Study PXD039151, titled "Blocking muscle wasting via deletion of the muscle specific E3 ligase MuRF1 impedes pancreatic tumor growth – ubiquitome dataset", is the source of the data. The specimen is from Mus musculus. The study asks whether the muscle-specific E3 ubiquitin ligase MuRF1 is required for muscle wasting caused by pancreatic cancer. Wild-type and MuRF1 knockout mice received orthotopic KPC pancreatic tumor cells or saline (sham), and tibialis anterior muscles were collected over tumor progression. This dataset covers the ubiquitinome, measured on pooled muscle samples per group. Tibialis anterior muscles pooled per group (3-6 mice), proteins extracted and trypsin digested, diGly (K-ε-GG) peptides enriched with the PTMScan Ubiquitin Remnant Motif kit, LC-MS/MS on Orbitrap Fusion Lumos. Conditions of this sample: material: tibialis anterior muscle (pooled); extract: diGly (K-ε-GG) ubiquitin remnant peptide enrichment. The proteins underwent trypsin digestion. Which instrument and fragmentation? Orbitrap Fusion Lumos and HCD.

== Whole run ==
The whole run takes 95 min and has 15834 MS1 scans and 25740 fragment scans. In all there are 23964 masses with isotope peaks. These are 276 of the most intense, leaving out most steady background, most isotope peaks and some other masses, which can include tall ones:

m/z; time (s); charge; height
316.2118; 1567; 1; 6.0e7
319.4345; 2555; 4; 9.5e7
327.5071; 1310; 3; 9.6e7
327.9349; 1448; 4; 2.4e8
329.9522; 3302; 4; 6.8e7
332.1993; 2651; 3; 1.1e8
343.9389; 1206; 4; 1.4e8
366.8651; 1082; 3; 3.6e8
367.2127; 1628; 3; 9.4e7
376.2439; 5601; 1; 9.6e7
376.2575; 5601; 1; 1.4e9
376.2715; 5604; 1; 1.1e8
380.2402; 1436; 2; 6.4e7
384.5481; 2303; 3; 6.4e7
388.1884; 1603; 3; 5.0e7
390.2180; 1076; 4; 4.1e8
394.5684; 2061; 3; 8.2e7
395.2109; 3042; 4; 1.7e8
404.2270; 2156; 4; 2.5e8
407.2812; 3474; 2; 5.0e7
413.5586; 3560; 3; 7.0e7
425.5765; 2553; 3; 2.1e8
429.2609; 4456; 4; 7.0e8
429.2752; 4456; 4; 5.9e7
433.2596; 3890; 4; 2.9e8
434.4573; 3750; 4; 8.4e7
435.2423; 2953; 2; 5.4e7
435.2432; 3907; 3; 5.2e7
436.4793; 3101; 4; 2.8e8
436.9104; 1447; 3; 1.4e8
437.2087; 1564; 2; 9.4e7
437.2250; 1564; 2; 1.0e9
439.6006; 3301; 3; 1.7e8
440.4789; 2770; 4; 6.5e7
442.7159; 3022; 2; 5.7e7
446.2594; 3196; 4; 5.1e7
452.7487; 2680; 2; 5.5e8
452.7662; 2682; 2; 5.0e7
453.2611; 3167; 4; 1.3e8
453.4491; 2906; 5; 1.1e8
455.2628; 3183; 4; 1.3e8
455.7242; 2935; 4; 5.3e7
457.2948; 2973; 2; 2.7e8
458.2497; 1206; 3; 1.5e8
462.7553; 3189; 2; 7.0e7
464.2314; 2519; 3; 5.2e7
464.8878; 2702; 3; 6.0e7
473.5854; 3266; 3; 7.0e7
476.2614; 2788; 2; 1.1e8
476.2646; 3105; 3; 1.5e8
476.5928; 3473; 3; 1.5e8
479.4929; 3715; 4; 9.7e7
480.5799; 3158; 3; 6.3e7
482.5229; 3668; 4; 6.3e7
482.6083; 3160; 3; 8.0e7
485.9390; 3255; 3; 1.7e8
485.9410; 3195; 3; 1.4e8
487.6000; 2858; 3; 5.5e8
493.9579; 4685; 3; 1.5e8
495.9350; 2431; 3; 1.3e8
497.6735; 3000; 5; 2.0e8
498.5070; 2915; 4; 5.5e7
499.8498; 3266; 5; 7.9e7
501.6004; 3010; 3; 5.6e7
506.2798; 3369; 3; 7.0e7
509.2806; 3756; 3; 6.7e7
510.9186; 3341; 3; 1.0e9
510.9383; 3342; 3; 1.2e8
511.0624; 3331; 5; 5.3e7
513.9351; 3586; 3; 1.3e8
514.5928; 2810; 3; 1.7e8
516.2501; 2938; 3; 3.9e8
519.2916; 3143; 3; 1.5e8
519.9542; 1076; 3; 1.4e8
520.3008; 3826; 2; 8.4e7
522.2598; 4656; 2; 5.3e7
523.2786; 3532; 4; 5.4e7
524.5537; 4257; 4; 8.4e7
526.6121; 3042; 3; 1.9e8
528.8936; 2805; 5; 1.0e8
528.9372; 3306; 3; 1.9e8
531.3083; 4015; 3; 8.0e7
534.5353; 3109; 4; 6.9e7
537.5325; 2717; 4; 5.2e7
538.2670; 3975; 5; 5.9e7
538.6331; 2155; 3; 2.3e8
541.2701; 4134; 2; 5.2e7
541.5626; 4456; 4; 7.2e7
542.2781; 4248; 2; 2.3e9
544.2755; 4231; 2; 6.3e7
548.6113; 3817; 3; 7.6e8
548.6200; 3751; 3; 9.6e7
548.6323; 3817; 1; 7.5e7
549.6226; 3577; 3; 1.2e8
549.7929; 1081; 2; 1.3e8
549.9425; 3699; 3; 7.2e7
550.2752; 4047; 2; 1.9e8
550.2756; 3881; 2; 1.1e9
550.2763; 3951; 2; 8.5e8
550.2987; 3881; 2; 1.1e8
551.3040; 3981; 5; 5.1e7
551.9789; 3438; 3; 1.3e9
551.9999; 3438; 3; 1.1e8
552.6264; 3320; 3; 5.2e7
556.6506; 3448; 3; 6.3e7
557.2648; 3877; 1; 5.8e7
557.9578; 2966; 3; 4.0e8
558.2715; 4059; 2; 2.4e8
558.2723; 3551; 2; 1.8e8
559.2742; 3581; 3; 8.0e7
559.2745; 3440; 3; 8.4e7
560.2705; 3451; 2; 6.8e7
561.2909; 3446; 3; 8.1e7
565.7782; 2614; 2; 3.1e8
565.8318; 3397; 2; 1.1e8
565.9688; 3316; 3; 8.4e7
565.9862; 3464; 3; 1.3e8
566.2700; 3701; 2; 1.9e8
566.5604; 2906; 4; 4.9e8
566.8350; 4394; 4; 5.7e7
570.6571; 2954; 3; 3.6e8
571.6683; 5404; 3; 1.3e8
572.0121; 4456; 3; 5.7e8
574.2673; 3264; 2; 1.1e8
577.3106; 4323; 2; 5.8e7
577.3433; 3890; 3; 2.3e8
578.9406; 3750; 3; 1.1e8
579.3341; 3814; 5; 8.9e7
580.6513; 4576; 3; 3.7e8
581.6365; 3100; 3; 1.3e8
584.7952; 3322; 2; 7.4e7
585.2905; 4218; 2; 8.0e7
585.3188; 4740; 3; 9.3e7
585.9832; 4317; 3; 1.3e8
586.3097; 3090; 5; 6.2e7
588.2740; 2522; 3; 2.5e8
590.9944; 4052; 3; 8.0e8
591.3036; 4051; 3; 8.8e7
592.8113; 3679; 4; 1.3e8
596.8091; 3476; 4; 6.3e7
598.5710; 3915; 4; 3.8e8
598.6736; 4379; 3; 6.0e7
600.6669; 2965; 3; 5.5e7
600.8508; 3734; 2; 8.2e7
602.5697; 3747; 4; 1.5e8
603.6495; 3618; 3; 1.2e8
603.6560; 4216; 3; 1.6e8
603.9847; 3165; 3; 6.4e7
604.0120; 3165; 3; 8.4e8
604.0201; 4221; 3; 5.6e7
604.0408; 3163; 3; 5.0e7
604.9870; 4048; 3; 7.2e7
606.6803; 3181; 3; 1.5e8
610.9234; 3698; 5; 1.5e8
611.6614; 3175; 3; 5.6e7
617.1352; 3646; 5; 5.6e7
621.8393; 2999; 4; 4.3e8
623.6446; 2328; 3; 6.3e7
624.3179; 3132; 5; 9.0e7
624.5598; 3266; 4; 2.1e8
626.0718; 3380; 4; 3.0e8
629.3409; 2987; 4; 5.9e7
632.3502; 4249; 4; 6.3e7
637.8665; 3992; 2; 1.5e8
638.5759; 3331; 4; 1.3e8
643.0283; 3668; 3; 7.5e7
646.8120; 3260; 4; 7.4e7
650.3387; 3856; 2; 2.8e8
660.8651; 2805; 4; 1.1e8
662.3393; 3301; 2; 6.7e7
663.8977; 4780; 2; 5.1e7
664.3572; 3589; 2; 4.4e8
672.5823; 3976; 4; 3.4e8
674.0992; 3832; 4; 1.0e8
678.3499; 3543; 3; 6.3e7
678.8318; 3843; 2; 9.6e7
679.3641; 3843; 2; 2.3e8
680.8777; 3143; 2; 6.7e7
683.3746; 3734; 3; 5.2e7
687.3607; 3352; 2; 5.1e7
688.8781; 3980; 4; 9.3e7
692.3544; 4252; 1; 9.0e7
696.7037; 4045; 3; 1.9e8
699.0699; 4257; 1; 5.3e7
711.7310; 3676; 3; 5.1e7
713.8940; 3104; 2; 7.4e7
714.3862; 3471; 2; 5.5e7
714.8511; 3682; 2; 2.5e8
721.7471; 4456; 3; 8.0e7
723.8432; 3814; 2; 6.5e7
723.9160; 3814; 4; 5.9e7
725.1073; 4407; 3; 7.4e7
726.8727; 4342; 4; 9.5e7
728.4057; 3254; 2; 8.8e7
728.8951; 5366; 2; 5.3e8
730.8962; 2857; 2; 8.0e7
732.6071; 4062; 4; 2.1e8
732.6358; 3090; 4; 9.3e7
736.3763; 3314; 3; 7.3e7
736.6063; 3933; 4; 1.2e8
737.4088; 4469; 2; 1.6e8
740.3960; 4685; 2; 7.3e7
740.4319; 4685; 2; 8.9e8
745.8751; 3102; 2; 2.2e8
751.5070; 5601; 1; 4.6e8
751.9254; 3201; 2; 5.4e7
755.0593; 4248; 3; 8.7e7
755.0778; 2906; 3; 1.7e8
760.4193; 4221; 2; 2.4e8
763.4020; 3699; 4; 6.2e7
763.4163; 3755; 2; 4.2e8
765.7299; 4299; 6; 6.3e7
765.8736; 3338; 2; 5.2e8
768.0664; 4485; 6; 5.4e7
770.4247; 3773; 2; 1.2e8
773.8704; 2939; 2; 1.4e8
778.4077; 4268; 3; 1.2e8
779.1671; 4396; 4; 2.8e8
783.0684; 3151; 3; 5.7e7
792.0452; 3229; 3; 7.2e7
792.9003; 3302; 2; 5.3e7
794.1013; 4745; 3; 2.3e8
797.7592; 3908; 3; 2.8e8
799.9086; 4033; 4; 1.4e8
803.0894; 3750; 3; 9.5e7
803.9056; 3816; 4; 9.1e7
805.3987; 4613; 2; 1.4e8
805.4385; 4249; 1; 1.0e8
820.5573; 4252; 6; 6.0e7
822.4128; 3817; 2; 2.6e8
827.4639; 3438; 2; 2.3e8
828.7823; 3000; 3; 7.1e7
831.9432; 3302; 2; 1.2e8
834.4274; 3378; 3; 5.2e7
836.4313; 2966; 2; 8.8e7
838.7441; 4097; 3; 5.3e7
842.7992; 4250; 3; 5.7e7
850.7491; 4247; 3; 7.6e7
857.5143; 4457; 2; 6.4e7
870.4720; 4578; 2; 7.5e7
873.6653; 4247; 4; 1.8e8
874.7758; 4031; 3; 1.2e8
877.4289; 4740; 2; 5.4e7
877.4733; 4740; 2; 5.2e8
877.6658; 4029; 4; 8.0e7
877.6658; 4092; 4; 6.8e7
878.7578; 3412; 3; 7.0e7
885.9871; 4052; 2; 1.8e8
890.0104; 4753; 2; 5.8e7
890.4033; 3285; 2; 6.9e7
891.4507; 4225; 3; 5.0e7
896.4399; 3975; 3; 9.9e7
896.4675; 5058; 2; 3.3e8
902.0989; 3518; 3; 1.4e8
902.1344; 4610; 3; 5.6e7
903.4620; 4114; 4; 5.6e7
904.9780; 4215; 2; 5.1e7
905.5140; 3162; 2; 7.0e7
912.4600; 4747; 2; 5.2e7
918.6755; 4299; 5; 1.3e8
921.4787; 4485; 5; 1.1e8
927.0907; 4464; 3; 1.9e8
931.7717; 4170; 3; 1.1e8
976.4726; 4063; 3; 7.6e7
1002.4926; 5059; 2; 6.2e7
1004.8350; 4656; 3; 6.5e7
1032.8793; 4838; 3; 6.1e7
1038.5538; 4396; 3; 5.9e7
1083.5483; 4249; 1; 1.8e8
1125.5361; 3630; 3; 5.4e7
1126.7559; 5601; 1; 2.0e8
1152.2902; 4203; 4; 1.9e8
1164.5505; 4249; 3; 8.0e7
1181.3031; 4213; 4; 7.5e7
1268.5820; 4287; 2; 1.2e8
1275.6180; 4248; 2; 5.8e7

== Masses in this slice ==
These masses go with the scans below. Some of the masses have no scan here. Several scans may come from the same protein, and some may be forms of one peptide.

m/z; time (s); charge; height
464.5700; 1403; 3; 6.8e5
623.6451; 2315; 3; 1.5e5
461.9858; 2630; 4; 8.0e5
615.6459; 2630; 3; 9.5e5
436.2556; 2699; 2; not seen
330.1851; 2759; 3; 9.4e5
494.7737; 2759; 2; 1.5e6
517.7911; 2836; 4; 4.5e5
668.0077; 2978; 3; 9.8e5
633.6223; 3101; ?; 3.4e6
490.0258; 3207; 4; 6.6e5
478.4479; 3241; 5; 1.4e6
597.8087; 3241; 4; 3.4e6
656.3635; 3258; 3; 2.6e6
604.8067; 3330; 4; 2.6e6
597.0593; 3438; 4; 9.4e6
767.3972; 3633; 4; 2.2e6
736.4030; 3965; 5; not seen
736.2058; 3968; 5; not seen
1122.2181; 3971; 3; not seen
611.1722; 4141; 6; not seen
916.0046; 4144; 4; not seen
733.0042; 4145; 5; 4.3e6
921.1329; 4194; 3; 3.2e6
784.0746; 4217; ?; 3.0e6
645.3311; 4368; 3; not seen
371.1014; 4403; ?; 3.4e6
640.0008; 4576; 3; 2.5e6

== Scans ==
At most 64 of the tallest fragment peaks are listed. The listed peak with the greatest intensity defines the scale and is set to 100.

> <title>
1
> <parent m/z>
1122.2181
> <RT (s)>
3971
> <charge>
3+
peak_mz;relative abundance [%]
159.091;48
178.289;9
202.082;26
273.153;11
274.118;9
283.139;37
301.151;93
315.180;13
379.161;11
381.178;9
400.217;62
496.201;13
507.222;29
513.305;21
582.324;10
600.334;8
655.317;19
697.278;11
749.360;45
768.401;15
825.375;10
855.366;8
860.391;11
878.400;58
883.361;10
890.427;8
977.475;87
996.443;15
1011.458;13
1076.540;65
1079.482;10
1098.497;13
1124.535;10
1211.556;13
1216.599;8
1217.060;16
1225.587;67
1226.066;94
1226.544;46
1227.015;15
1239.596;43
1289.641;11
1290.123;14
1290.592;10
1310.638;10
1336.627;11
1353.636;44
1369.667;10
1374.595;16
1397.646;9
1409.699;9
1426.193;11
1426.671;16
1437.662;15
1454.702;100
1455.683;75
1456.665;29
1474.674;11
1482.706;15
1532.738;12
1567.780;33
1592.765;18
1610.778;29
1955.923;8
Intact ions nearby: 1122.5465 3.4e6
Ions assigned:
- y11, 1454.702
- b3, 301.151
- y7, 977.475
- y21++, 1225.587
- y8, 1076.540
- b4, 400.217
- y6, 878.400
- W immonium, 159.091
- y5, 749.360
- y10, 1353.636
- y9, 1239.596
- b3-H2O, 283.139
- y12, 1567.780
- b16, 1610.778
- y4, 507.222
- b2, 202.082
- b5, 513.305
- b16-H2O, 1592.765
- y21-NH3++, 1217.060
- y11-NH3, 1437.662
- y25++, 1482.706
- b7-H2O, 768.401
- internal PPADD, 496.201
- internal WK, 315.180
- y6-H2O, 860.391
- y24++, 1426.193
- y10-NH3, 1336.627
- internal TNY, 379.161
- a3, 273.153
- b6-H2O, 582.324
- internal PPAD, 381.178
- internal SW, 274.118
- b13, 1409.699
- b6, 600.334
- b17-NH3++, 890.427
Rank 1: NSVVISWKPPADDGGSWITNYVVEK(gg)C(cam)EAK isolated at M+1 - 0.99

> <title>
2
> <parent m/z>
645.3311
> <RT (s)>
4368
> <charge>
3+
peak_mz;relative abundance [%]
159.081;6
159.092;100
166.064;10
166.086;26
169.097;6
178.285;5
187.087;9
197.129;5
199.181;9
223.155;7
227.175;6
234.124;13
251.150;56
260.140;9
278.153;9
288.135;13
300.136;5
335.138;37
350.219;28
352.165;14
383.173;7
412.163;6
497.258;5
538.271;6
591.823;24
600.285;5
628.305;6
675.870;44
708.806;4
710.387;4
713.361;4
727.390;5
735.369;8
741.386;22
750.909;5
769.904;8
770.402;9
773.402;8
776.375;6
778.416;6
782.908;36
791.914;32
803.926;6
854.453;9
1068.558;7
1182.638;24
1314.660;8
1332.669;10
Ions assigned:
- W immonium, 159.092
- b2, 251.150
- b12++, 675.870
- b14-H2O++, 782.908
- b14++, 791.914
- b3, 350.219
- y1, 166.086
- b10++, 591.823
- b10, 1182.638
- b13++, 741.386
- y2, 352.165
- internal TW, 288.135
- internal TW-CO, 260.140
- b6, 773.402
- a2, 223.155
- internal PA, 169.097
- internal PAM, 300.136
- b4, 497.258
- internal PV, 197.129
Rank 1: LHVM(ox)YIGRPVPAMTWF - 0.98

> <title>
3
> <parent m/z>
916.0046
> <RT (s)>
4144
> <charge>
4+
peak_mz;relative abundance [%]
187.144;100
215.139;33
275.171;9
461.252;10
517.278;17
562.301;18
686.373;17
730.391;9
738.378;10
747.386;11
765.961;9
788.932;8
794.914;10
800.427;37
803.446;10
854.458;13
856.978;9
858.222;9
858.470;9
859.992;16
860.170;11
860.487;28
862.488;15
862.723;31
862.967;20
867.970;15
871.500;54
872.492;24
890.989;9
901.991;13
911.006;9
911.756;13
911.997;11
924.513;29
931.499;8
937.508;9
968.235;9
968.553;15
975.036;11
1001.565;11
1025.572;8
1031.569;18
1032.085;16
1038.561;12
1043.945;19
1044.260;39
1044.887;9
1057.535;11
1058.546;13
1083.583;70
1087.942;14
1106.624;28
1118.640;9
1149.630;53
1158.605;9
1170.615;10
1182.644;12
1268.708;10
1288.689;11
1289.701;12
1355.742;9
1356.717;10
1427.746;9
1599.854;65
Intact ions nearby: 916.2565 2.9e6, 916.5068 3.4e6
Ions assigned:
- a2, 187.144
- y9, 1083.583
- y14, 1599.854
- y7, 871.500
- y32+++, 1149.630
- y14++, 800.427
- b2, 215.139
- y31+++, 1106.624
- y4, 562.301
- b20++, 1031.569
- internal PFSGK, 517.278
- y17-H2O++, 968.553
- b18-H2O++, 901.991
- parent-NH3++++, 911.756
- b17++, 854.458
- b25++, 1289.701
- b19++, 975.036
- y16-H2O++, 911.997
- y11, 1268.708
- y3, 461.252
- b18++, 911.006
- y15++, 856.978
- y12, 1355.742
- y2, 275.171
Rank 1: TLEGMGAVHALRGEVVSIKIPFSGKPDPVITWQK - 0.90

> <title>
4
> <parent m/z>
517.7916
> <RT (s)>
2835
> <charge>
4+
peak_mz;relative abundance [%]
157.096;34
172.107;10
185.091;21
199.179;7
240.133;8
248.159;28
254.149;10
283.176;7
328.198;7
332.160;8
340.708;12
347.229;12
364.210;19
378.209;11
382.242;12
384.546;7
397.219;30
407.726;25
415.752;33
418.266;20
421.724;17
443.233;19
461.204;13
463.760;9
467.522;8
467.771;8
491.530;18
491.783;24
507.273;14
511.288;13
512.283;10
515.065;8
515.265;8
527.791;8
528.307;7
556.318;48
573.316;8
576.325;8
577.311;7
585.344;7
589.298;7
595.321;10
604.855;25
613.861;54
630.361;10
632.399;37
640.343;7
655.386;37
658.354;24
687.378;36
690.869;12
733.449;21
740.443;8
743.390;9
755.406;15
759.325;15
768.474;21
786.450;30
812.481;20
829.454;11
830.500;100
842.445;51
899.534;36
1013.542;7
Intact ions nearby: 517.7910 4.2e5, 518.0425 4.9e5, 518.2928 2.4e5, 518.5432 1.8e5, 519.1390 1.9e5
Ions assigned:
- y8, 830.500
- y11++, 613.861
- b8, 842.445
- y10-H2O++, 556.318
- y6, 632.399
- a2, 157.096
- y8++, 415.752
- internal PGK(gg), 397.219
- y2, 248.159
- y11-H2O++, 604.855
- b2, 185.091
- y7, 733.449
- y8-H2O, 812.481
- y4, 418.266
- b8++, 421.724
- b4, 461.204
- internal KPGV, 382.242
- y3, 347.229
- internal PGV, 254.149
- internal PGK(gg)PT, 595.321
- b3, 332.160
- internal KPG, 283.176
- b5, 589.298
- y9-NH3++, 528.307
Rank 1: SPFEKPGVPGK(gg)PTITAVTK - 0.99

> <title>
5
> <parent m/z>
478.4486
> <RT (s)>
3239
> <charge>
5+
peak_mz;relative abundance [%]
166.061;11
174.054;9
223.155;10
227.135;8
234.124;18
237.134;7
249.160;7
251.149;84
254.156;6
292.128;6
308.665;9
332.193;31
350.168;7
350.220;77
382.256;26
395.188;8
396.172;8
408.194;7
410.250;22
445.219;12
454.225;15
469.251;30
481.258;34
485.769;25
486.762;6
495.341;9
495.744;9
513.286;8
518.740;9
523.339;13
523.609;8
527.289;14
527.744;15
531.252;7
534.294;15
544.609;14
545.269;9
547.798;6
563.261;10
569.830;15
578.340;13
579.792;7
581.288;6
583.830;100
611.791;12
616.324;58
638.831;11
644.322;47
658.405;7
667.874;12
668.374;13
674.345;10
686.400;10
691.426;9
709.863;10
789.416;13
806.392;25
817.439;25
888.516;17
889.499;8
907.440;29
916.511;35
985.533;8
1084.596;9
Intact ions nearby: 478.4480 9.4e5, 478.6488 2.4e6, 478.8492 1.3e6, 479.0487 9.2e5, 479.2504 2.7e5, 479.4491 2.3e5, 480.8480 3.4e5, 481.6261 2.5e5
Compared with scan 2, this peptide measures about 454.24 Da heavier. Shared peaks include that scan's b2 and b3. Shifted by that mass: scan 2's y2 to 806.392 (y6 here).
Ions assigned:
- b10++, 583.830
- b2, 251.149
- b3, 350.220
- y5, 616.324
- b5, 644.322
- b4, 481.258
- y3, 332.193
- y4, 469.251
- y7, 907.440
- b8++, 485.769
- y6, 806.392
- internal GRPV, 410.250
- b9++, 534.294
- y8++, 527.744
- y7++, 454.225
- y14+++, 544.609
- b12++ M+1, 668.374
- y7-H2O++, 445.219
- y10++, 611.791
- b12++, 667.874
- a2, 223.155
- y9++, 563.261
- y8-CH4SO++, 495.744
- y8-H2O++, 518.740
- y5++, 308.665
- y6-NH3++, 395.188
- internal HV, 237.134
- y10-CH4SO++, 579.792
- y10+++, 408.194
- internal TW(kyn), 292.128
Rank 1: LHVMYIGRPVPAM(ox)TW(kyn)FHGQK - 0.90

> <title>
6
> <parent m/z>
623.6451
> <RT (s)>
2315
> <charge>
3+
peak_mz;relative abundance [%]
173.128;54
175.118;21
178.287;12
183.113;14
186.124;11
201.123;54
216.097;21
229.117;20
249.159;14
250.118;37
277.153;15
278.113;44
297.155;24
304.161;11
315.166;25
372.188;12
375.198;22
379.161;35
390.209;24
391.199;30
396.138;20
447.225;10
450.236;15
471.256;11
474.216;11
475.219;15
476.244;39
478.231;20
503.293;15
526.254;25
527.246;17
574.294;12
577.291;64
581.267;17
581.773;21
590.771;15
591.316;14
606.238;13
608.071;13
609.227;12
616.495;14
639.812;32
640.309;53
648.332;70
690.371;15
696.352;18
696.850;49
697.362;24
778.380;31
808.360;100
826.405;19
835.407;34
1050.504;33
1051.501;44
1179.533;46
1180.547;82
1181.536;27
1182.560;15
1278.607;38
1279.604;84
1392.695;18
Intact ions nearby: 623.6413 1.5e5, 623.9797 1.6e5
Ions assigned:
- y7, 808.360
- y6, 648.332
- y5, 577.291
- b2, 201.123
- a2, 173.128
- y9, 1179.533
- internal NY, 278.113
- y4, 476.244
- y10, 1278.607
- internal NY-CO, 250.118
- internal TNY, 379.161
- y8, 1050.504
- y10++, 639.812
- internal NYI, 391.199
- b3, 315.166
- b3-H2O, 297.155
- y3, 375.198
- y1, 175.118
- internal TN, 216.097
- y9-H2O++ M+1, 581.773
- internal VE, 229.117
- b4, 478.231
- y11++, 696.352
- y9-H2O++, 581.267
- internal YI, 277.153
- a4, 450.236
- b6, 690.371
- internal YI-CO, 249.159
- b5, 591.316
- b2-H2O, 183.113
- internal EK(gg), 372.188
- b5-NH3, 574.294
- y2, 304.161
- internal VEK(gg), 471.256
Rank 1: VTNYIVEK(gg)C(cam)ATTAER - 0.99

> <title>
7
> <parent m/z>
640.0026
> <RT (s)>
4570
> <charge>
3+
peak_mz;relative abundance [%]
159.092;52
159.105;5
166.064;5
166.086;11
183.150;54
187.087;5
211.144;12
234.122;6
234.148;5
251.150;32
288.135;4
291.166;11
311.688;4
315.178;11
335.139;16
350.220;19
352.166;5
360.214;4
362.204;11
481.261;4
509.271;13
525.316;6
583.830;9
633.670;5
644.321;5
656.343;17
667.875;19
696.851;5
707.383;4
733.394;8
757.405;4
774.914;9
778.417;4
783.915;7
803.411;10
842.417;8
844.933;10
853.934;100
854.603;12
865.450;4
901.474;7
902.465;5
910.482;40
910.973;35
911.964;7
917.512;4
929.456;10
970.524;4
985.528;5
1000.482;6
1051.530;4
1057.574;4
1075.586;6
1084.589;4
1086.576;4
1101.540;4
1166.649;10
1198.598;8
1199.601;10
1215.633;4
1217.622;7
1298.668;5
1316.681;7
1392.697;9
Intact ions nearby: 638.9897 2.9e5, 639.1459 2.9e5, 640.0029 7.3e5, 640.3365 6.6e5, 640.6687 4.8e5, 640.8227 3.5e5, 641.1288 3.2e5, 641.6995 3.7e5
Against scan 2, this peptide measures about 15.99 Da lighter. Shared peaks include scan 2's b2, b3, y1 and y2. Moved by the same mass, divided by the ion's charge: that scan's b4 to 481.261, b6 to 757.405, b10 to 1166.649, b10++ to 583.830, b12++ to 667.875.
Ions assigned:
- W immonium, 159.092
- b2, 251.150
- b3, 350.220
- b12++, 667.875
- y1, 166.086
- b10, 1166.649
- b14-H2O++, 774.914
- b10++, 583.830
- b13++, 733.394
- b14++, 783.915
- y2, 352.166
- b5, 644.321
- b4, 481.261
- b6, 757.405
- b8, 970.524
Rank 1: LHVMYIGRPVPAMTWF - 0.99

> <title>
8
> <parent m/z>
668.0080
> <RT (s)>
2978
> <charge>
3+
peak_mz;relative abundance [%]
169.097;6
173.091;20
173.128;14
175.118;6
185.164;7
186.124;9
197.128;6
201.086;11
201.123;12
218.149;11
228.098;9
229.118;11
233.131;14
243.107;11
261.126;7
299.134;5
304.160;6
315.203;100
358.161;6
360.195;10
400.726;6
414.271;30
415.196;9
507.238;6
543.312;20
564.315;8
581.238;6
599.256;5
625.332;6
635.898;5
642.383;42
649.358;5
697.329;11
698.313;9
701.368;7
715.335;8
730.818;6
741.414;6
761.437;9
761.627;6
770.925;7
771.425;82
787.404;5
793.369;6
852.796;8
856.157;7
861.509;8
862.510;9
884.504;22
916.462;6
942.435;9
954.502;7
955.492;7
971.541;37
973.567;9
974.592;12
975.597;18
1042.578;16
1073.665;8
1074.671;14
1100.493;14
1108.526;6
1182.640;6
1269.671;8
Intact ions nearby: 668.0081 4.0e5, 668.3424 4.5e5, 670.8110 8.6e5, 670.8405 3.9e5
Ions assigned:
- y3, 315.203
- y7, 771.425
- y6, 642.383
- y9, 971.541
- y4, 414.271
- y8, 884.504
- y5, 543.312
- b2, 173.091
- y10, 1042.578
- b13-H2O, 1100.493
- y2-NH3, 201.123
- internal EV, 229.118
- b8-H2O, 697.329
- y2, 218.149
- internal NQ, 243.107
- b8-NH3, 698.313
- b4, 415.196
- b11-H2O, 942.435
- y13-H2O, 1269.671
- b8, 715.335
- internal EVE, 358.161
- internal PA, 169.097
- y12-H2O, 1182.640
- internal VP, 197.128
Rank 1: ATNQGGSVSGTASLEVEVPAK - 0.99

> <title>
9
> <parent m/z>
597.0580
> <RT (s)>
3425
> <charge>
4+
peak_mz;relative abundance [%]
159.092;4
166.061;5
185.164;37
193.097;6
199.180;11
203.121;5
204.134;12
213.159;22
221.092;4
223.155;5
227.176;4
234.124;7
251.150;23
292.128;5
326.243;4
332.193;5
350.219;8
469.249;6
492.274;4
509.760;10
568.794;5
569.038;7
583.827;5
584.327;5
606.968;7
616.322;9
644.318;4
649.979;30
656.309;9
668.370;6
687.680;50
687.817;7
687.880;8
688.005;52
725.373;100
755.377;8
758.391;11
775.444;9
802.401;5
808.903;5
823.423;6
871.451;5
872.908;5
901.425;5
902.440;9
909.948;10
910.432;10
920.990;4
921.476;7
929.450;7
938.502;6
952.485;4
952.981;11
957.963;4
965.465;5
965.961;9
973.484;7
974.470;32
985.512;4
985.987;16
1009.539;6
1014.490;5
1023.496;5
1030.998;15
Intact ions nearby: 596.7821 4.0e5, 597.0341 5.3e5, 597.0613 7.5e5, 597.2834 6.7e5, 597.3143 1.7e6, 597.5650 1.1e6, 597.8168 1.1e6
Ions assigned:
- b2, 251.150
- y16++ M+1, 952.981
- y5, 616.322
- b3, 350.219
- y4, 469.249
- b10++ M+1, 584.327
- a2, 223.155
- b10++, 583.827
- y6, 802.401
- y3, 332.193
- W immonium, 159.092
- y16++, 952.485
- b5, 644.318
Rank 1: LHVMYIGRPVPAM(ox)TWFHGQK isolated at M+1 - 0.30

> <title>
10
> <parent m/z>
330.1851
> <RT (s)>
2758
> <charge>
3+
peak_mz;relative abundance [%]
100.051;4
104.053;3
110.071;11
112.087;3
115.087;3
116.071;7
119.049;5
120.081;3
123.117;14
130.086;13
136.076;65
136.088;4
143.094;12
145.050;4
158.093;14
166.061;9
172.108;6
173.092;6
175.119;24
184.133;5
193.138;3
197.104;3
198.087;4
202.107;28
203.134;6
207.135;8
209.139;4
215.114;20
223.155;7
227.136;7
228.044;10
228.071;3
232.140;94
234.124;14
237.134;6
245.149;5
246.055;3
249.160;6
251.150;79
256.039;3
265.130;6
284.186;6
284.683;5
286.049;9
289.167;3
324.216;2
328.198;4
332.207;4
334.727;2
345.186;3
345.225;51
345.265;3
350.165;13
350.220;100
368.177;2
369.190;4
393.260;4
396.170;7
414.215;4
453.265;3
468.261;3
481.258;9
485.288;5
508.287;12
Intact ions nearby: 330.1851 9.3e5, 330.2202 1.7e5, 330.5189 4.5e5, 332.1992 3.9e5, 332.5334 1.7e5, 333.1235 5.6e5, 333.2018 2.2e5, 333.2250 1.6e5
Compared with scan 7, this peptide measures about 929.45 Da lighter. Recurring here: scan 7's b2, b3 and b4.
Ions assigned:
- b3, 350.220
- y2, 232.140
- b2, 251.150
- Y immonium, 136.076
- y3, 345.225
- y1, 175.119
- y2-NH3, 215.114
- y1-NH3, 158.093
- y4, 508.287
- H immonium, 110.071
- b4, 481.258
- a2, 223.155
- internal HV, 237.134
- y3-NH3, 328.198
- internal HV-CO, 209.139
- b3-H2O, 332.207
- R-NH3 immonium, 112.087
- M immonium, 104.053
- a4, 453.265
- internal HVM, 368.177
Rank 1: LHVMYIGR - 0.99

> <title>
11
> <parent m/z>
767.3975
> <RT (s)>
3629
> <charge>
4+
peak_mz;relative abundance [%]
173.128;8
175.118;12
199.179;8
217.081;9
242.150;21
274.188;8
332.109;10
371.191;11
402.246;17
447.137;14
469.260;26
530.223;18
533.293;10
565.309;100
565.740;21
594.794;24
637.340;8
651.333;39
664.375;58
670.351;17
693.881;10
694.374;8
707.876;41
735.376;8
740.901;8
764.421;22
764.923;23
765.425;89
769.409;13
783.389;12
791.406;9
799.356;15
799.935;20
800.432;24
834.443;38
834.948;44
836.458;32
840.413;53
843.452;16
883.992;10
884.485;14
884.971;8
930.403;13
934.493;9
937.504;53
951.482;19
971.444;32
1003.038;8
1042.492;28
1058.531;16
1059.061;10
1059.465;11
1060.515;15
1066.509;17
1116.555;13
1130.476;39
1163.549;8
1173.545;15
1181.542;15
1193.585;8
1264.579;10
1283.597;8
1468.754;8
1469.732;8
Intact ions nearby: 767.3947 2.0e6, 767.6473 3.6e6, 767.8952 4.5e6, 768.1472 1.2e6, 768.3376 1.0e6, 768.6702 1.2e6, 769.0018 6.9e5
Ions assigned:
- y4, 565.309
- y6, 765.425
- y5, 664.375
- b15-NH3++, 834.948
- b12++, 707.876
- b11++, 651.333
- b15-H2O++, 834.443
- y7, 836.458
- b10++, 594.794
- b14++ M+1, 800.432
- b13++ M+1, 764.923
- b13++, 764.421
- b2, 242.150
- b14++, 799.935
- y8, 951.482
- y3, 402.246
- y9, 1066.509
- b15++, 843.452
- b19++, 1058.531
- b9, 1060.515
- y10, 1181.542
- b16-NH3++, 884.485
- internal TDDD, 447.137
- y1, 175.118
- b3, 371.191
- b16-H2O++, 883.992
- internal TDD, 332.109
- y11-H2O, 1264.579
- b17-H2O++, 934.493
- internal TD, 217.081
- y2, 274.188
- b22-NH3++, 1193.585
Rank 1: IQEFKGGYHQLIIASVTDDDATVYQVR - 0.99
Likely interfering peptide: ASSHSTDLMEAMAMGSVEASYK [z=3] - y7 783.389, b8 799.356, y8 840.413, y9 971.444, y10 1042.492, b11 1130.476

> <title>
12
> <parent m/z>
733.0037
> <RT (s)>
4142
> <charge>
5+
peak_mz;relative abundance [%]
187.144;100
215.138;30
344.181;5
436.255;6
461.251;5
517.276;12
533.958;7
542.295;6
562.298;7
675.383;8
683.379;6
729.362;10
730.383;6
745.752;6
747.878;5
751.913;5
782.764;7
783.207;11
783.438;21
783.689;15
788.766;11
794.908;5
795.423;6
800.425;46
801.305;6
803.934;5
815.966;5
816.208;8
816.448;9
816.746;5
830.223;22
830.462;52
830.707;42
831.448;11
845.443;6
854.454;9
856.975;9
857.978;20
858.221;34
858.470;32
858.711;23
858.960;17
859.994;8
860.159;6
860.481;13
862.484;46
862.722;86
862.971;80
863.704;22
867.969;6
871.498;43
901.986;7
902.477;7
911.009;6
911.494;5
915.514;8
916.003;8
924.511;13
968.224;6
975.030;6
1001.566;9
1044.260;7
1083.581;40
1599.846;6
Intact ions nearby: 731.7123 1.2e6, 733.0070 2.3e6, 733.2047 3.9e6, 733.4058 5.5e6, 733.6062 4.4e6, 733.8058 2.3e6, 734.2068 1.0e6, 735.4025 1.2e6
The same neutral mass as scan 3, in a different charge state and at about the same time. Shared peaks include that scan's b19++, y3, y4, y7, y9, y14, y14++ and y15++.
Ions assigned:
- a2, 187.144
- y14++, 800.425
- y7, 871.498
- y9, 1083.581
- b2, 215.138
- internal PFSGK, 517.276
- b17++, 854.454
- y15++, 856.975
- y5, 675.383
- parent++++, 916.003
- y14+++, 533.958
- b18-H2O++, 901.986
- b18-NH3++, 902.477
- y4, 562.298
- b17-H2O++, 845.443
- b19++, 975.030
- y9++, 542.295
- y14, 1599.846
- y7++, 436.255
- y26+++, 968.224
- b25+++, 860.159
- y13++, 751.913
- b3, 344.181
- y3, 461.251
Rank 1: TLEGMGAVHALRGEVVSIKIPFSGKPDPVITWQK - 0.90

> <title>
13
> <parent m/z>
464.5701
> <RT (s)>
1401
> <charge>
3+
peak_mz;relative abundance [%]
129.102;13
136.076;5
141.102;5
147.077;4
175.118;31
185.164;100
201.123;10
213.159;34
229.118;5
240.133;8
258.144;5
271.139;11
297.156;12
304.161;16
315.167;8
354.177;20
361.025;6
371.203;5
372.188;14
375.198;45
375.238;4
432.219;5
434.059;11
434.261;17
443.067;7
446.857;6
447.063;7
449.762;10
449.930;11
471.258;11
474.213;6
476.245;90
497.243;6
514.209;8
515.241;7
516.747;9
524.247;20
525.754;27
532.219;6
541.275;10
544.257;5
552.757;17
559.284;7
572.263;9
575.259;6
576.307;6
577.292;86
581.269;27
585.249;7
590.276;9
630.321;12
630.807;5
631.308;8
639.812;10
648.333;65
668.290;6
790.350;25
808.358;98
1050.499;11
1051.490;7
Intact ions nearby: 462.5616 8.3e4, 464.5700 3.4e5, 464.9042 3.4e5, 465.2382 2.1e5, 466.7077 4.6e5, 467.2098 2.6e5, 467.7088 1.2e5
Compared with scan 6, this peptide measures about 477.22 Da lighter. Recurring here: that scan's y2, y3, y4, y5, y6, y7, y8 and y10++.
Ions assigned:
- a2, 185.164
- y7, 808.358
- y4, 476.245
- y5, 577.292
- y6, 648.333
- y3, 375.198
- b2, 213.159
- y1, 175.118
- y9-H2O++, 581.269
- y8++, 525.754
- y7-H2O, 790.350
- internal EK(gg)-H2O, 354.177
- y2, 304.161
- internal EK(gg), 372.188
- y6-H2O, 630.321
- y8, 1050.499
- internal VEK(gg), 471.258
- y10++, 639.812
- internal VE-CO, 201.123
- y8-H2O++, 516.747
- y9++, 590.276
- y6-NH3, 631.308
- internal EK(gg)C(cam)-H2O, 514.209
- y5-H2O, 559.284
- internal K(gg)C(cam)A, 474.213
- internal EK(gg)C(cam), 532.219
- internal K(gg)C(cam)AT, 575.259
- y10-H2O++, 630.807
- internal VE, 229.118
Rank 1: IVEK(gg)C(cam)ATTAER - 0.99

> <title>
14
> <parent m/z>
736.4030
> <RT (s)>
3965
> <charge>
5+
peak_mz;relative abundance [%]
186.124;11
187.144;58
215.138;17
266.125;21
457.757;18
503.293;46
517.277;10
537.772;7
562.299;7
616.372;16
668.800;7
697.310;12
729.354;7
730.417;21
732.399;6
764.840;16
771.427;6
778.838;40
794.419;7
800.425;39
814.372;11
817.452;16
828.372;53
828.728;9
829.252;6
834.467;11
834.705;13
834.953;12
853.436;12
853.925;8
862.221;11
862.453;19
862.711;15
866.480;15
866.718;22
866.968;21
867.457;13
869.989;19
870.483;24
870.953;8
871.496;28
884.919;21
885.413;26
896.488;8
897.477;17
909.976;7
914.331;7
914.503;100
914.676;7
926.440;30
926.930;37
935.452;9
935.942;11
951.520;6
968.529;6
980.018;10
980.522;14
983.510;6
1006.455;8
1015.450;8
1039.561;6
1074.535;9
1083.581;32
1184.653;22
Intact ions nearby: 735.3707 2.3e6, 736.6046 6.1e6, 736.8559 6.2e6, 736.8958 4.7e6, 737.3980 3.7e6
Ions assigned:
- a2, 187.144
- y14++, 800.425
- y9, 1083.581
- y7, 871.496
- y21++, 1184.653
- b17++, 862.453
- b2, 215.138
- b17-H2O++, 853.436
- internal PFSGK, 517.277
- b17-NH3++, 853.925
- y4, 562.299
- b18-H2O++, 909.976
- b20++, 1039.561
- b28+++, 968.529
Rank 1: TLEGM(ox)GAVHALRGEVVSIKIPFSGKPDPVITWQK isolated at M+1 - 0.60

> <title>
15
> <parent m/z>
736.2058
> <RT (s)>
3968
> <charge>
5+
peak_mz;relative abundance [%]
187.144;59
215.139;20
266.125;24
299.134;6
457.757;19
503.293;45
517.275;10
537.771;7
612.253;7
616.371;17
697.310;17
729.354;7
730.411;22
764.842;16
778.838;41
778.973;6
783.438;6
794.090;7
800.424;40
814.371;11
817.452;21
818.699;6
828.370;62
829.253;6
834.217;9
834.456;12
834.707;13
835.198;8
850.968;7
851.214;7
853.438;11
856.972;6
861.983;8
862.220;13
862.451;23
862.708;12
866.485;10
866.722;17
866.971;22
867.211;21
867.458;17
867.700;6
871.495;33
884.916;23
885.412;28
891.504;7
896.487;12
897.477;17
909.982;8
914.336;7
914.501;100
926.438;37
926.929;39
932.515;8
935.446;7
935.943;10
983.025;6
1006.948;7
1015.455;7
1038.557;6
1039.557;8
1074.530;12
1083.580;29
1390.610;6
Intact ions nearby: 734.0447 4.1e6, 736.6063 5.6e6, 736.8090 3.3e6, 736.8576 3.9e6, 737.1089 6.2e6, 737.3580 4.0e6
Relative to scan 3, this peptide measures about 16.00 Da heavier. Recurring here: scan 3's b2, y7, y9, y14++ and y15++. Shifted by that mass, divided by the ion's charge: scan 3's b17++ to 862.451, b19++ to 983.025, b20++ to 1039.557.
Ions assigned:
- a2, 187.144
- y14++, 800.424
- y7, 871.495
- y9, 1083.580
- b17++, 862.451
- b2, 215.139
- b17-H2O++, 853.438
- internal PFSGK, 517.275
- b20++, 1039.557
- b18-H2O++, 909.982
- y15++, 856.972
- b19++, 983.025
Rank 1: TLEGM(ox)GAVHALRGEVVSIKIPFSGKPDPVITWQK - 0.60
Likely interfering peptide: AGHPFM(ox)WNEHLGYVLTC(cam)PSNLGTGLR [z=4] - b3 266.125, y5 503.293, y6 616.371, y8 817.452, y9 914.501, y10 1074.530

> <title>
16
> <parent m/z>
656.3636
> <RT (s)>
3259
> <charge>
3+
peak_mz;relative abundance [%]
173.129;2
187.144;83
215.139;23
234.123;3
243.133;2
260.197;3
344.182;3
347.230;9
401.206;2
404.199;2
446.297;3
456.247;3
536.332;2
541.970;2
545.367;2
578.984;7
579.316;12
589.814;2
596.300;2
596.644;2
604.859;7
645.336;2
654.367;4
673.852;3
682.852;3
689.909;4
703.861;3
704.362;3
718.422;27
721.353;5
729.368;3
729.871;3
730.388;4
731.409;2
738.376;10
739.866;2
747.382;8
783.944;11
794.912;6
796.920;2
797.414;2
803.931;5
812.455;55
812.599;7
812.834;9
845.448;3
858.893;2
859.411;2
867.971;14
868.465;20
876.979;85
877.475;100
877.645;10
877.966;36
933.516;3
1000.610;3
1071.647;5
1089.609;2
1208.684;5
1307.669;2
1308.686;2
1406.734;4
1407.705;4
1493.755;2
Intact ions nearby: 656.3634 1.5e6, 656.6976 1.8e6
Ions assigned:
- y17++ M+1, 877.475
- y17++, 876.979
- a2, 187.144
- y16++, 812.455
- y14++, 718.422
- b2, 215.139
- y17-NH3++, 868.465
- y17-H2O++, 867.971
- y15++, 783.944
- y3, 347.230
- y11++, 604.859
- y10, 1071.647
- y13++, 689.909
- y2, 260.197
- y18++, 933.516
- y4, 446.297
- b17-H2O++, 845.448
- b3, 344.182
- y9, 1000.610
- internal LE, 243.133
- y5, 545.367
- y10++, 536.332
- b4, 401.206
- y16+++, 541.970
Rank 1: TLEGMGAVHALRGEVVSIK - 0.99

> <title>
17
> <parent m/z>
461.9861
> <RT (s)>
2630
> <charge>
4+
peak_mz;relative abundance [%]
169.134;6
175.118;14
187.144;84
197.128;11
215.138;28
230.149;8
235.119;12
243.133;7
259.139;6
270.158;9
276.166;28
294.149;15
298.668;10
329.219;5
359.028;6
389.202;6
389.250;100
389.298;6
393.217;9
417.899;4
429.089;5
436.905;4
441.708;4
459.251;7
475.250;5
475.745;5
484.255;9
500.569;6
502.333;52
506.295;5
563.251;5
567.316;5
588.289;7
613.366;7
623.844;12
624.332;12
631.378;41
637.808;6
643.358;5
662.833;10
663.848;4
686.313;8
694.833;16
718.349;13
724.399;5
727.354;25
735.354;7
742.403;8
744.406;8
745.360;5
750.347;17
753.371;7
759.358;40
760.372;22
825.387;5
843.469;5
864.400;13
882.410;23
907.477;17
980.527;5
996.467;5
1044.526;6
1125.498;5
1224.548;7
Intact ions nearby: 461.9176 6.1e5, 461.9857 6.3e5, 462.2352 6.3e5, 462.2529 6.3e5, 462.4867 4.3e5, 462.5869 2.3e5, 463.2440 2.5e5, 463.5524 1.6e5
Ions assigned:
- a2, 187.144
- y12++, 759.358
- b2, 215.138
- y12-CH4SO++, 727.354
- y12-H2O++, 750.347
- y7, 907.477
- y11++, 694.833
- y2, 294.149
- b12-NH3++, 718.349
- b2-H2O, 197.128
- y11-CH4SO++, 662.833
- y3, 393.217
- y11-NH3++, 686.313
- y6, 744.406
- y2-CH4SO, 230.149
- y10++, 637.808
- y8, 1044.526
- y5, 643.358
- y4, 506.295
- y7-CH4SO, 843.469
- y8-CH4SO, 980.527
- y3-CH4SO, 329.219
Rank 1: ITIENTEHYTHLVM(ox)K - 0.99

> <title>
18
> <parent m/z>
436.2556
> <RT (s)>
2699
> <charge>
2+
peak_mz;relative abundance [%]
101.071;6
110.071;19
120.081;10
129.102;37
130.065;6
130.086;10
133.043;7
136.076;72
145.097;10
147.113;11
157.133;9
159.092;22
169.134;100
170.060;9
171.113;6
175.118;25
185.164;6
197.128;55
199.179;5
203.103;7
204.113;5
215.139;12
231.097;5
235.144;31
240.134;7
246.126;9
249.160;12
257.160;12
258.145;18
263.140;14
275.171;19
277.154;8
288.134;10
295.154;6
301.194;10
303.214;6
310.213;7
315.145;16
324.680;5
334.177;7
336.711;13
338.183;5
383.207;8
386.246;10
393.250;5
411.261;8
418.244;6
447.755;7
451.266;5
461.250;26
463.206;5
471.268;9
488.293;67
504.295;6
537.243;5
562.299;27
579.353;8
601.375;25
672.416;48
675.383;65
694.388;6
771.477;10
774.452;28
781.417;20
Compared with scan 12, this peptide measures about 2789.49 Da lighter. Shared peaks include that scan's y3, y4 and y5.
Ions assigned:
- a2, 169.134
- y5, 675.383
- b2, 197.128
- y1-H2O, 129.102
- y6, 774.452
- y4, 562.299
- y3, 461.250
- W immonium, 159.092
- y2, 275.171
- y2-NH3, 258.145
- y2-H2O, 257.160
- y1, 147.113
- y1-NH3, 130.086
- b4, 411.261
- b3, 310.213
- Q immonium, 101.071
- b4-H2O, 393.250
Rank 1: PVITWQK - 0.99

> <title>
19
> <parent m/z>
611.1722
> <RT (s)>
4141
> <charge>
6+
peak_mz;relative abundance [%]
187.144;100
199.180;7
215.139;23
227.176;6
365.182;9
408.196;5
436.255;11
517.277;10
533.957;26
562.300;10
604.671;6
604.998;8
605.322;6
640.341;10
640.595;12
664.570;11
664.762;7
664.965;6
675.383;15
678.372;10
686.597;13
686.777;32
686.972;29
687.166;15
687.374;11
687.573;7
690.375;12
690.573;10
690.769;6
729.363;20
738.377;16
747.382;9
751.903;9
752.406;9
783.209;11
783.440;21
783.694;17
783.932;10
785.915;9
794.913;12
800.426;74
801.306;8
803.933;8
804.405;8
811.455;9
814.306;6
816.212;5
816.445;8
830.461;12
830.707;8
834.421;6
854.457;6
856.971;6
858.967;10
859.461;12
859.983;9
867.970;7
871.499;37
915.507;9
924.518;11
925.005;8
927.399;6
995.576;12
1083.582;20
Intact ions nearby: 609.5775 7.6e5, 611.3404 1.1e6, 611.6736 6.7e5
Ions assigned:
- a2, 187.144
- y14++, 800.426
- y7, 871.499
- y14+++, 533.957
- b2, 215.139
- y9, 1083.582
- y5, 675.383
- y7++, 436.255
- y12++, 678.372
- y4, 562.300
- internal PFSGK, 517.277
- y13++ M+1, 752.406
- y13++, 751.903
- b17++, 854.457
- y15++, 856.971
Rank 1: TLEGMGAVHALRGEVVSIKIPFSGKPDPVITWQK isolated at M+1 - 0.90

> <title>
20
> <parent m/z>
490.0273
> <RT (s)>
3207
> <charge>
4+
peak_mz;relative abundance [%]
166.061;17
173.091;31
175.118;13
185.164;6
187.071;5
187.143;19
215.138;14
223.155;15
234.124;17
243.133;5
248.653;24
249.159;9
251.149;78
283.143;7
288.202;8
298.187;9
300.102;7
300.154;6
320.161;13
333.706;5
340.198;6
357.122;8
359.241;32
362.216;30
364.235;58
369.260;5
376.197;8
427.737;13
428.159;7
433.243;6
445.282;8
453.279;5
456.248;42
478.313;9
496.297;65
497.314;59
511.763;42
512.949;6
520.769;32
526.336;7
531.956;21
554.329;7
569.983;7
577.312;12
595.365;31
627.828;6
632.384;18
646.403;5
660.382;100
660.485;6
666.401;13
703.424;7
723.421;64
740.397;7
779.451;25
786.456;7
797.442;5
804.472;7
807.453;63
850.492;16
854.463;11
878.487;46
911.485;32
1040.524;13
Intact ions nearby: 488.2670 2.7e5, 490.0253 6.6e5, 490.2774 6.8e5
Ions assigned:
- b2, 251.149
- y4, 496.297
- y7, 723.421
- b3, 364.235
- y10-H2O++, 511.763
- y9++, 456.248
- y3, 359.241
- y10++, 520.769
- y9, 911.485
- y5, 595.365
- y7++, 362.216
- y4++, 248.653
- y14+++, 531.956
- internal TL-CO, 187.143
- a2, 223.155
- internal TL, 215.138
- y1, 175.118
- y10, 1040.524
- y8++, 427.737
- y6, 666.401
- y11++, 577.312
- y8, 854.463
- y5++, 298.187
- y2, 288.202
- b6, 804.472
- b5, 703.424
- b6-H2O, 786.456
- internal LPK(gg)T, 554.329
- y13-NH3++, 740.397
- internal PK(gg), 340.198
- y12++, 627.828
- internal LEG, 300.154
- y6++, 333.706
- internal LE, 243.133
- internal EG, 187.071
- y14++, 797.442
- internal LPK(gg), 453.279
Rank 1: IHLPK(gg)TLEGMGAVHALR - 0.99

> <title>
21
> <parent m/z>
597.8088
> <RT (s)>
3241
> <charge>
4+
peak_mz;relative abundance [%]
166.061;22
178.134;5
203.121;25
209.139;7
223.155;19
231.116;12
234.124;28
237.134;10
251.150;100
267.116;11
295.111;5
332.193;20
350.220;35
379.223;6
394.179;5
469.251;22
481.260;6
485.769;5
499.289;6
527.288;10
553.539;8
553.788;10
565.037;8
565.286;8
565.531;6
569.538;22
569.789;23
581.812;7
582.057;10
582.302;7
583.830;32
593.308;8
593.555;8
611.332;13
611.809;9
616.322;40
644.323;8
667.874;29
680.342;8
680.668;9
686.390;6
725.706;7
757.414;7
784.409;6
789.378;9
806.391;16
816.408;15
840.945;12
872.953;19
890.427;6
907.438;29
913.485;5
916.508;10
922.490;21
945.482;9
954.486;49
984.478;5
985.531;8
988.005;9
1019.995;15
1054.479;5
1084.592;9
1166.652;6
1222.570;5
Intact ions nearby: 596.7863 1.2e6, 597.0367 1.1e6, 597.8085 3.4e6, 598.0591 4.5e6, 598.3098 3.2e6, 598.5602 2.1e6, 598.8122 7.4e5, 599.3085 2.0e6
Same neutral mass as scan 5, in a different charge state and at about the same time. Shared peaks include that scan's b8++, b10++, b12++, y3, y4, y5, y6 and y7.
Ions assigned:
- b2, 251.150
- y16++, 954.486
- y5, 616.322
- b3, 350.220
- b10++, 583.830
- y7, 907.438
- b12++, 667.874
- internal VM-CO, 203.121
- y19++++ M+1, 569.789
- y4, 469.251
- y19++++, 569.538
- y16-CH4SO++, 922.490
- y3, 332.193
- a2, 223.155
- y15++, 872.953
- y6, 806.391
- y14++, 816.408
- y17++, 1019.995
- internal VM, 231.116
- internal MY-CO, 267.116
- internal HV, 237.134
- y17-CH4SO++, 988.005
- y16-H2O++, 945.482
- y6-NH3, 789.378
- parent-H2O++++, 593.308
- parent-NH3++++, 593.555
- b5, 644.323
- y17+++, 680.342
- internal HV-CO, 209.139
- y15+++, 582.302
- b6, 757.414
- parent-CH4SO++++, 581.812
- y14-CH4SO++, 784.409
- b10, 1166.652
- y7-NH3, 890.427
- b4, 481.260
- y8, 1054.479
- internal VMY, 394.179
- internal MY, 295.111
- b8++, 485.769
- y10, 1222.570
Rank 1: LHVMYIGRPVPAM(ox)TW(kyn)FHGQK - 0.90

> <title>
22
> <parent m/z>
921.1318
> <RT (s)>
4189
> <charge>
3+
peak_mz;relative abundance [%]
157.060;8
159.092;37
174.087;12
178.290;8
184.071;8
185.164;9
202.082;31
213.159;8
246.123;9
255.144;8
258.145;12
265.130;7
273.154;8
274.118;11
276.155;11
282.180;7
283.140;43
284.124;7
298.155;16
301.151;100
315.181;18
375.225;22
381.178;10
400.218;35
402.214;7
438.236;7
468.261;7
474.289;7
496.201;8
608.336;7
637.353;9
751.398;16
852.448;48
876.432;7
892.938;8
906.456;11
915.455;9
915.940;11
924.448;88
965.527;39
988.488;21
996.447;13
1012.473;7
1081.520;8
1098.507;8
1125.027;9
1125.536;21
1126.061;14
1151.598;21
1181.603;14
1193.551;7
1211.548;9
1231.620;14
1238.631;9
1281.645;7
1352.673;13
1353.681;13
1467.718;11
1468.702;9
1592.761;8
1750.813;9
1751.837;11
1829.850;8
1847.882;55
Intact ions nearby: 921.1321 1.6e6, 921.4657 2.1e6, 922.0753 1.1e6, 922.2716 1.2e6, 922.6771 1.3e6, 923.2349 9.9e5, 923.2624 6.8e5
Ions assigned:
- b3, 301.151
- y17++, 924.448
- y17, 1847.882
- y7, 852.448
- b3-H2O, 283.140
- y8, 965.527
- W immonium, 159.092
- b4, 400.218
- b2, 202.082
- y3, 375.225
- y9, 1151.598
- y20++ M+1, 1125.536
- y18++, 988.488
- internal WK, 315.181
- y6, 751.398
- y21++, 1181.603
- y12 M+1, 1353.681
- y12, 1352.673
- a2, 174.087
- y2-H2O, 258.145
- internal SW, 274.118
- y17-NH3++, 915.940
- y13, 1467.718
- y2, 276.155
- internal PPAD, 381.178
- y16, 1750.813
- y5, 637.353
- y20++, 1125.027
- internal SW-CO, 246.123
- parent-NH3+++, 915.455
- y10, 1238.631
- internal VI-CO, 185.164
- internal PPADD, 496.201
- y17-H2O, 1829.850
- internal VI, 213.159
- a3, 273.154
- y19++, 1081.520
- b2-H2O, 184.071
- b16-H2O, 1592.761
- b3-NH3, 284.124
- y4, 474.289
- internal SWK, 402.214
Rank 1: NSVVISWKPPADDGGSWITNYVVEK - 0.99

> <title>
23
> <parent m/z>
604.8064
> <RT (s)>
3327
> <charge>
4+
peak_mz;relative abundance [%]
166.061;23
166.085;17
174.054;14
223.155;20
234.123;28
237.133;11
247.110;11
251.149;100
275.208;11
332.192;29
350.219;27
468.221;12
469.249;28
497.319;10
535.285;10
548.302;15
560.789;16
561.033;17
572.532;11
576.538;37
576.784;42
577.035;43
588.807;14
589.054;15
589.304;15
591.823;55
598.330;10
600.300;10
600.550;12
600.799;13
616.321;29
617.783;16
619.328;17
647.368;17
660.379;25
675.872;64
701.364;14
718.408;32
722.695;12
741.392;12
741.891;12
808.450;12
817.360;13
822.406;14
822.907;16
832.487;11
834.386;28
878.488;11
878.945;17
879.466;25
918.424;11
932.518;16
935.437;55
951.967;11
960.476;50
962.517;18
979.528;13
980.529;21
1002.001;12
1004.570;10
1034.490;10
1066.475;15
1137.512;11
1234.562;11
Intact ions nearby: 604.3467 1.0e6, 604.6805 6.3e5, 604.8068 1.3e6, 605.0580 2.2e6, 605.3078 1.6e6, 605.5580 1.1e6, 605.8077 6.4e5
Compared with scan 5, this peptide measures about 27.99 Da heavier. Shared peaks include scan 5's b2, b3, y3, y4 and y5. Moved by the same mass, divided by the ion's charge: scan 5's y6 to 834.386, y7 to 935.437, y7++ to 468.221.
Ions assigned:
- b2, 251.149
- b12++, 675.872
- y7, 935.437
- b10++, 591.823
- y16++, 960.476
- y19++++ M+2, 577.035
- y19++++ M+1, 576.784
- y19++++, 576.538
- y5, 616.321
- y3, 332.192
- y4, 469.249
- y6, 834.386
- b3, 350.219
- a2, 223.155
- y15++, 878.945
- y10++, 617.783
- y14++ M+1, 822.907
- parent-CH4SO++++ M+2, 589.304
- y8, 1066.475
- parent-CH4SO++++ M+1, 589.054
- y14++, 822.406
- parent-CH4SO++++, 588.807
- parent-NH3++++ M+1, 600.799
- y6-NH3, 817.360
- y18+++, 722.695
- b13++ M+1, 741.891
- y7++, 468.221
- b13++, 741.392
- parent-NH3++++, 600.550
- y16-NH3++, 951.967
- y10, 1234.562
- y7-NH3, 918.424
- internal VM(ox), 247.110
- y9, 1137.512
- internal HV, 237.133
- b17-NH3++, 1034.490
- parent-H2O++++, 600.300
Rank 1: LHVM(ox)YIGRPVPAMTW(diox)FHGQK - 0.90

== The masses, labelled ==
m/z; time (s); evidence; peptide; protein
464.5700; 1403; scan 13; IVEK(gg)C(cam)ATTAER; Ttn
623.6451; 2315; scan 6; VTNYIVEK(gg)C(cam)ATTAER; Ttn
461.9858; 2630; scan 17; ITIENTEHYTHLVM(ox)K; Ttn
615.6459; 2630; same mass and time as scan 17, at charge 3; ITIENTEHYTHLVM(ox)K; Ttn
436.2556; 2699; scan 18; PVITWQK; Ttn
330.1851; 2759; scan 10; LHVMYIGR; Ttn
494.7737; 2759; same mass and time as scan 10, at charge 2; LHVMYIGR; Ttn
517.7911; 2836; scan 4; SPFEKPGVPGK(gg)PTITAVTK; Ttn
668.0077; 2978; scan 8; ATNQGGSVSGTASLEVEVPAK; Ttn
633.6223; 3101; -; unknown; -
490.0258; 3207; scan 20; IHLPK(gg)TLEGMGAVHALR; Ttn
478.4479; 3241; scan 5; LHVMYIGRPVPAM(ox)TW(kyn)FHGQK; Ttn
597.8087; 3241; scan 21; LHVMYIGRPVPAM(ox)TW(kyn)FHGQK; Ttn
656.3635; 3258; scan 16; TLEGMGAVHALRGEVVSIK; Ttn
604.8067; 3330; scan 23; LHVM(ox)YIGRPVPAMTW(diox)FHGQK; Ttn
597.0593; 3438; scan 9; LHVMYIGRPVPAM(ox)TWFHGQK isolated at M+1 (only a guess); Ttn, if the peptide is right
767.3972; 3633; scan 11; IQEFKGGYHQLIIASVTDDDATVYQVR; Ttn
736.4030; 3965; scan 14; TLEGM(ox)GAVHALRGEVVSIKIPFSGKPDPVITWQK isolated at M+1 (uncertain); Ttn, if the peptide is right
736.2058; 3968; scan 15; TLEGM(ox)GAVHALRGEVVSIKIPFSGKPDPVITWQK (uncertain); Ttn, if the peptide is right
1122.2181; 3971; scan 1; NSVVISWKPPADDGGSWITNYVVEK(gg)C(cam)EAK isolated at M+1; Ttn
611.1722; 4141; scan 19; TLEGMGAVHALRGEVVSIKIPFSGKPDPVITWQK isolated at M+1; Ttn
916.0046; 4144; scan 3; TLEGMGAVHALRGEVVSIKIPFSGKPDPVITWQK; Ttn
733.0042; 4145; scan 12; TLEGMGAVHALRGEVVSIKIPFSGKPDPVITWQK; Ttn
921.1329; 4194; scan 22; NSVVISWKPPADDGGSWITNYVVEK; Ttn
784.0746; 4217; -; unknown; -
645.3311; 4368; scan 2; LHVM(ox)YIGRPVPAMTWF; Ttn
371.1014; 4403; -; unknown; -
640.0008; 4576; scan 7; LHVMYIGRPVPAMTWF; Ttn

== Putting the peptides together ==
- Scans 1, 2, 3, 4, 5, 6, 7, 8, 10, 11, 12, 13, 16, 17, 18, 19, 20, 21, 22 and 23: 15 peptides of Titin (Ttn, A2ASS6). These scans cover residues 32437-32456, 32464-32478, 32527-32555, 32609-32627, 32766-32852 and 32942-32956 of its 35213 residues. Scans 9, 14 and 15 may belong here too.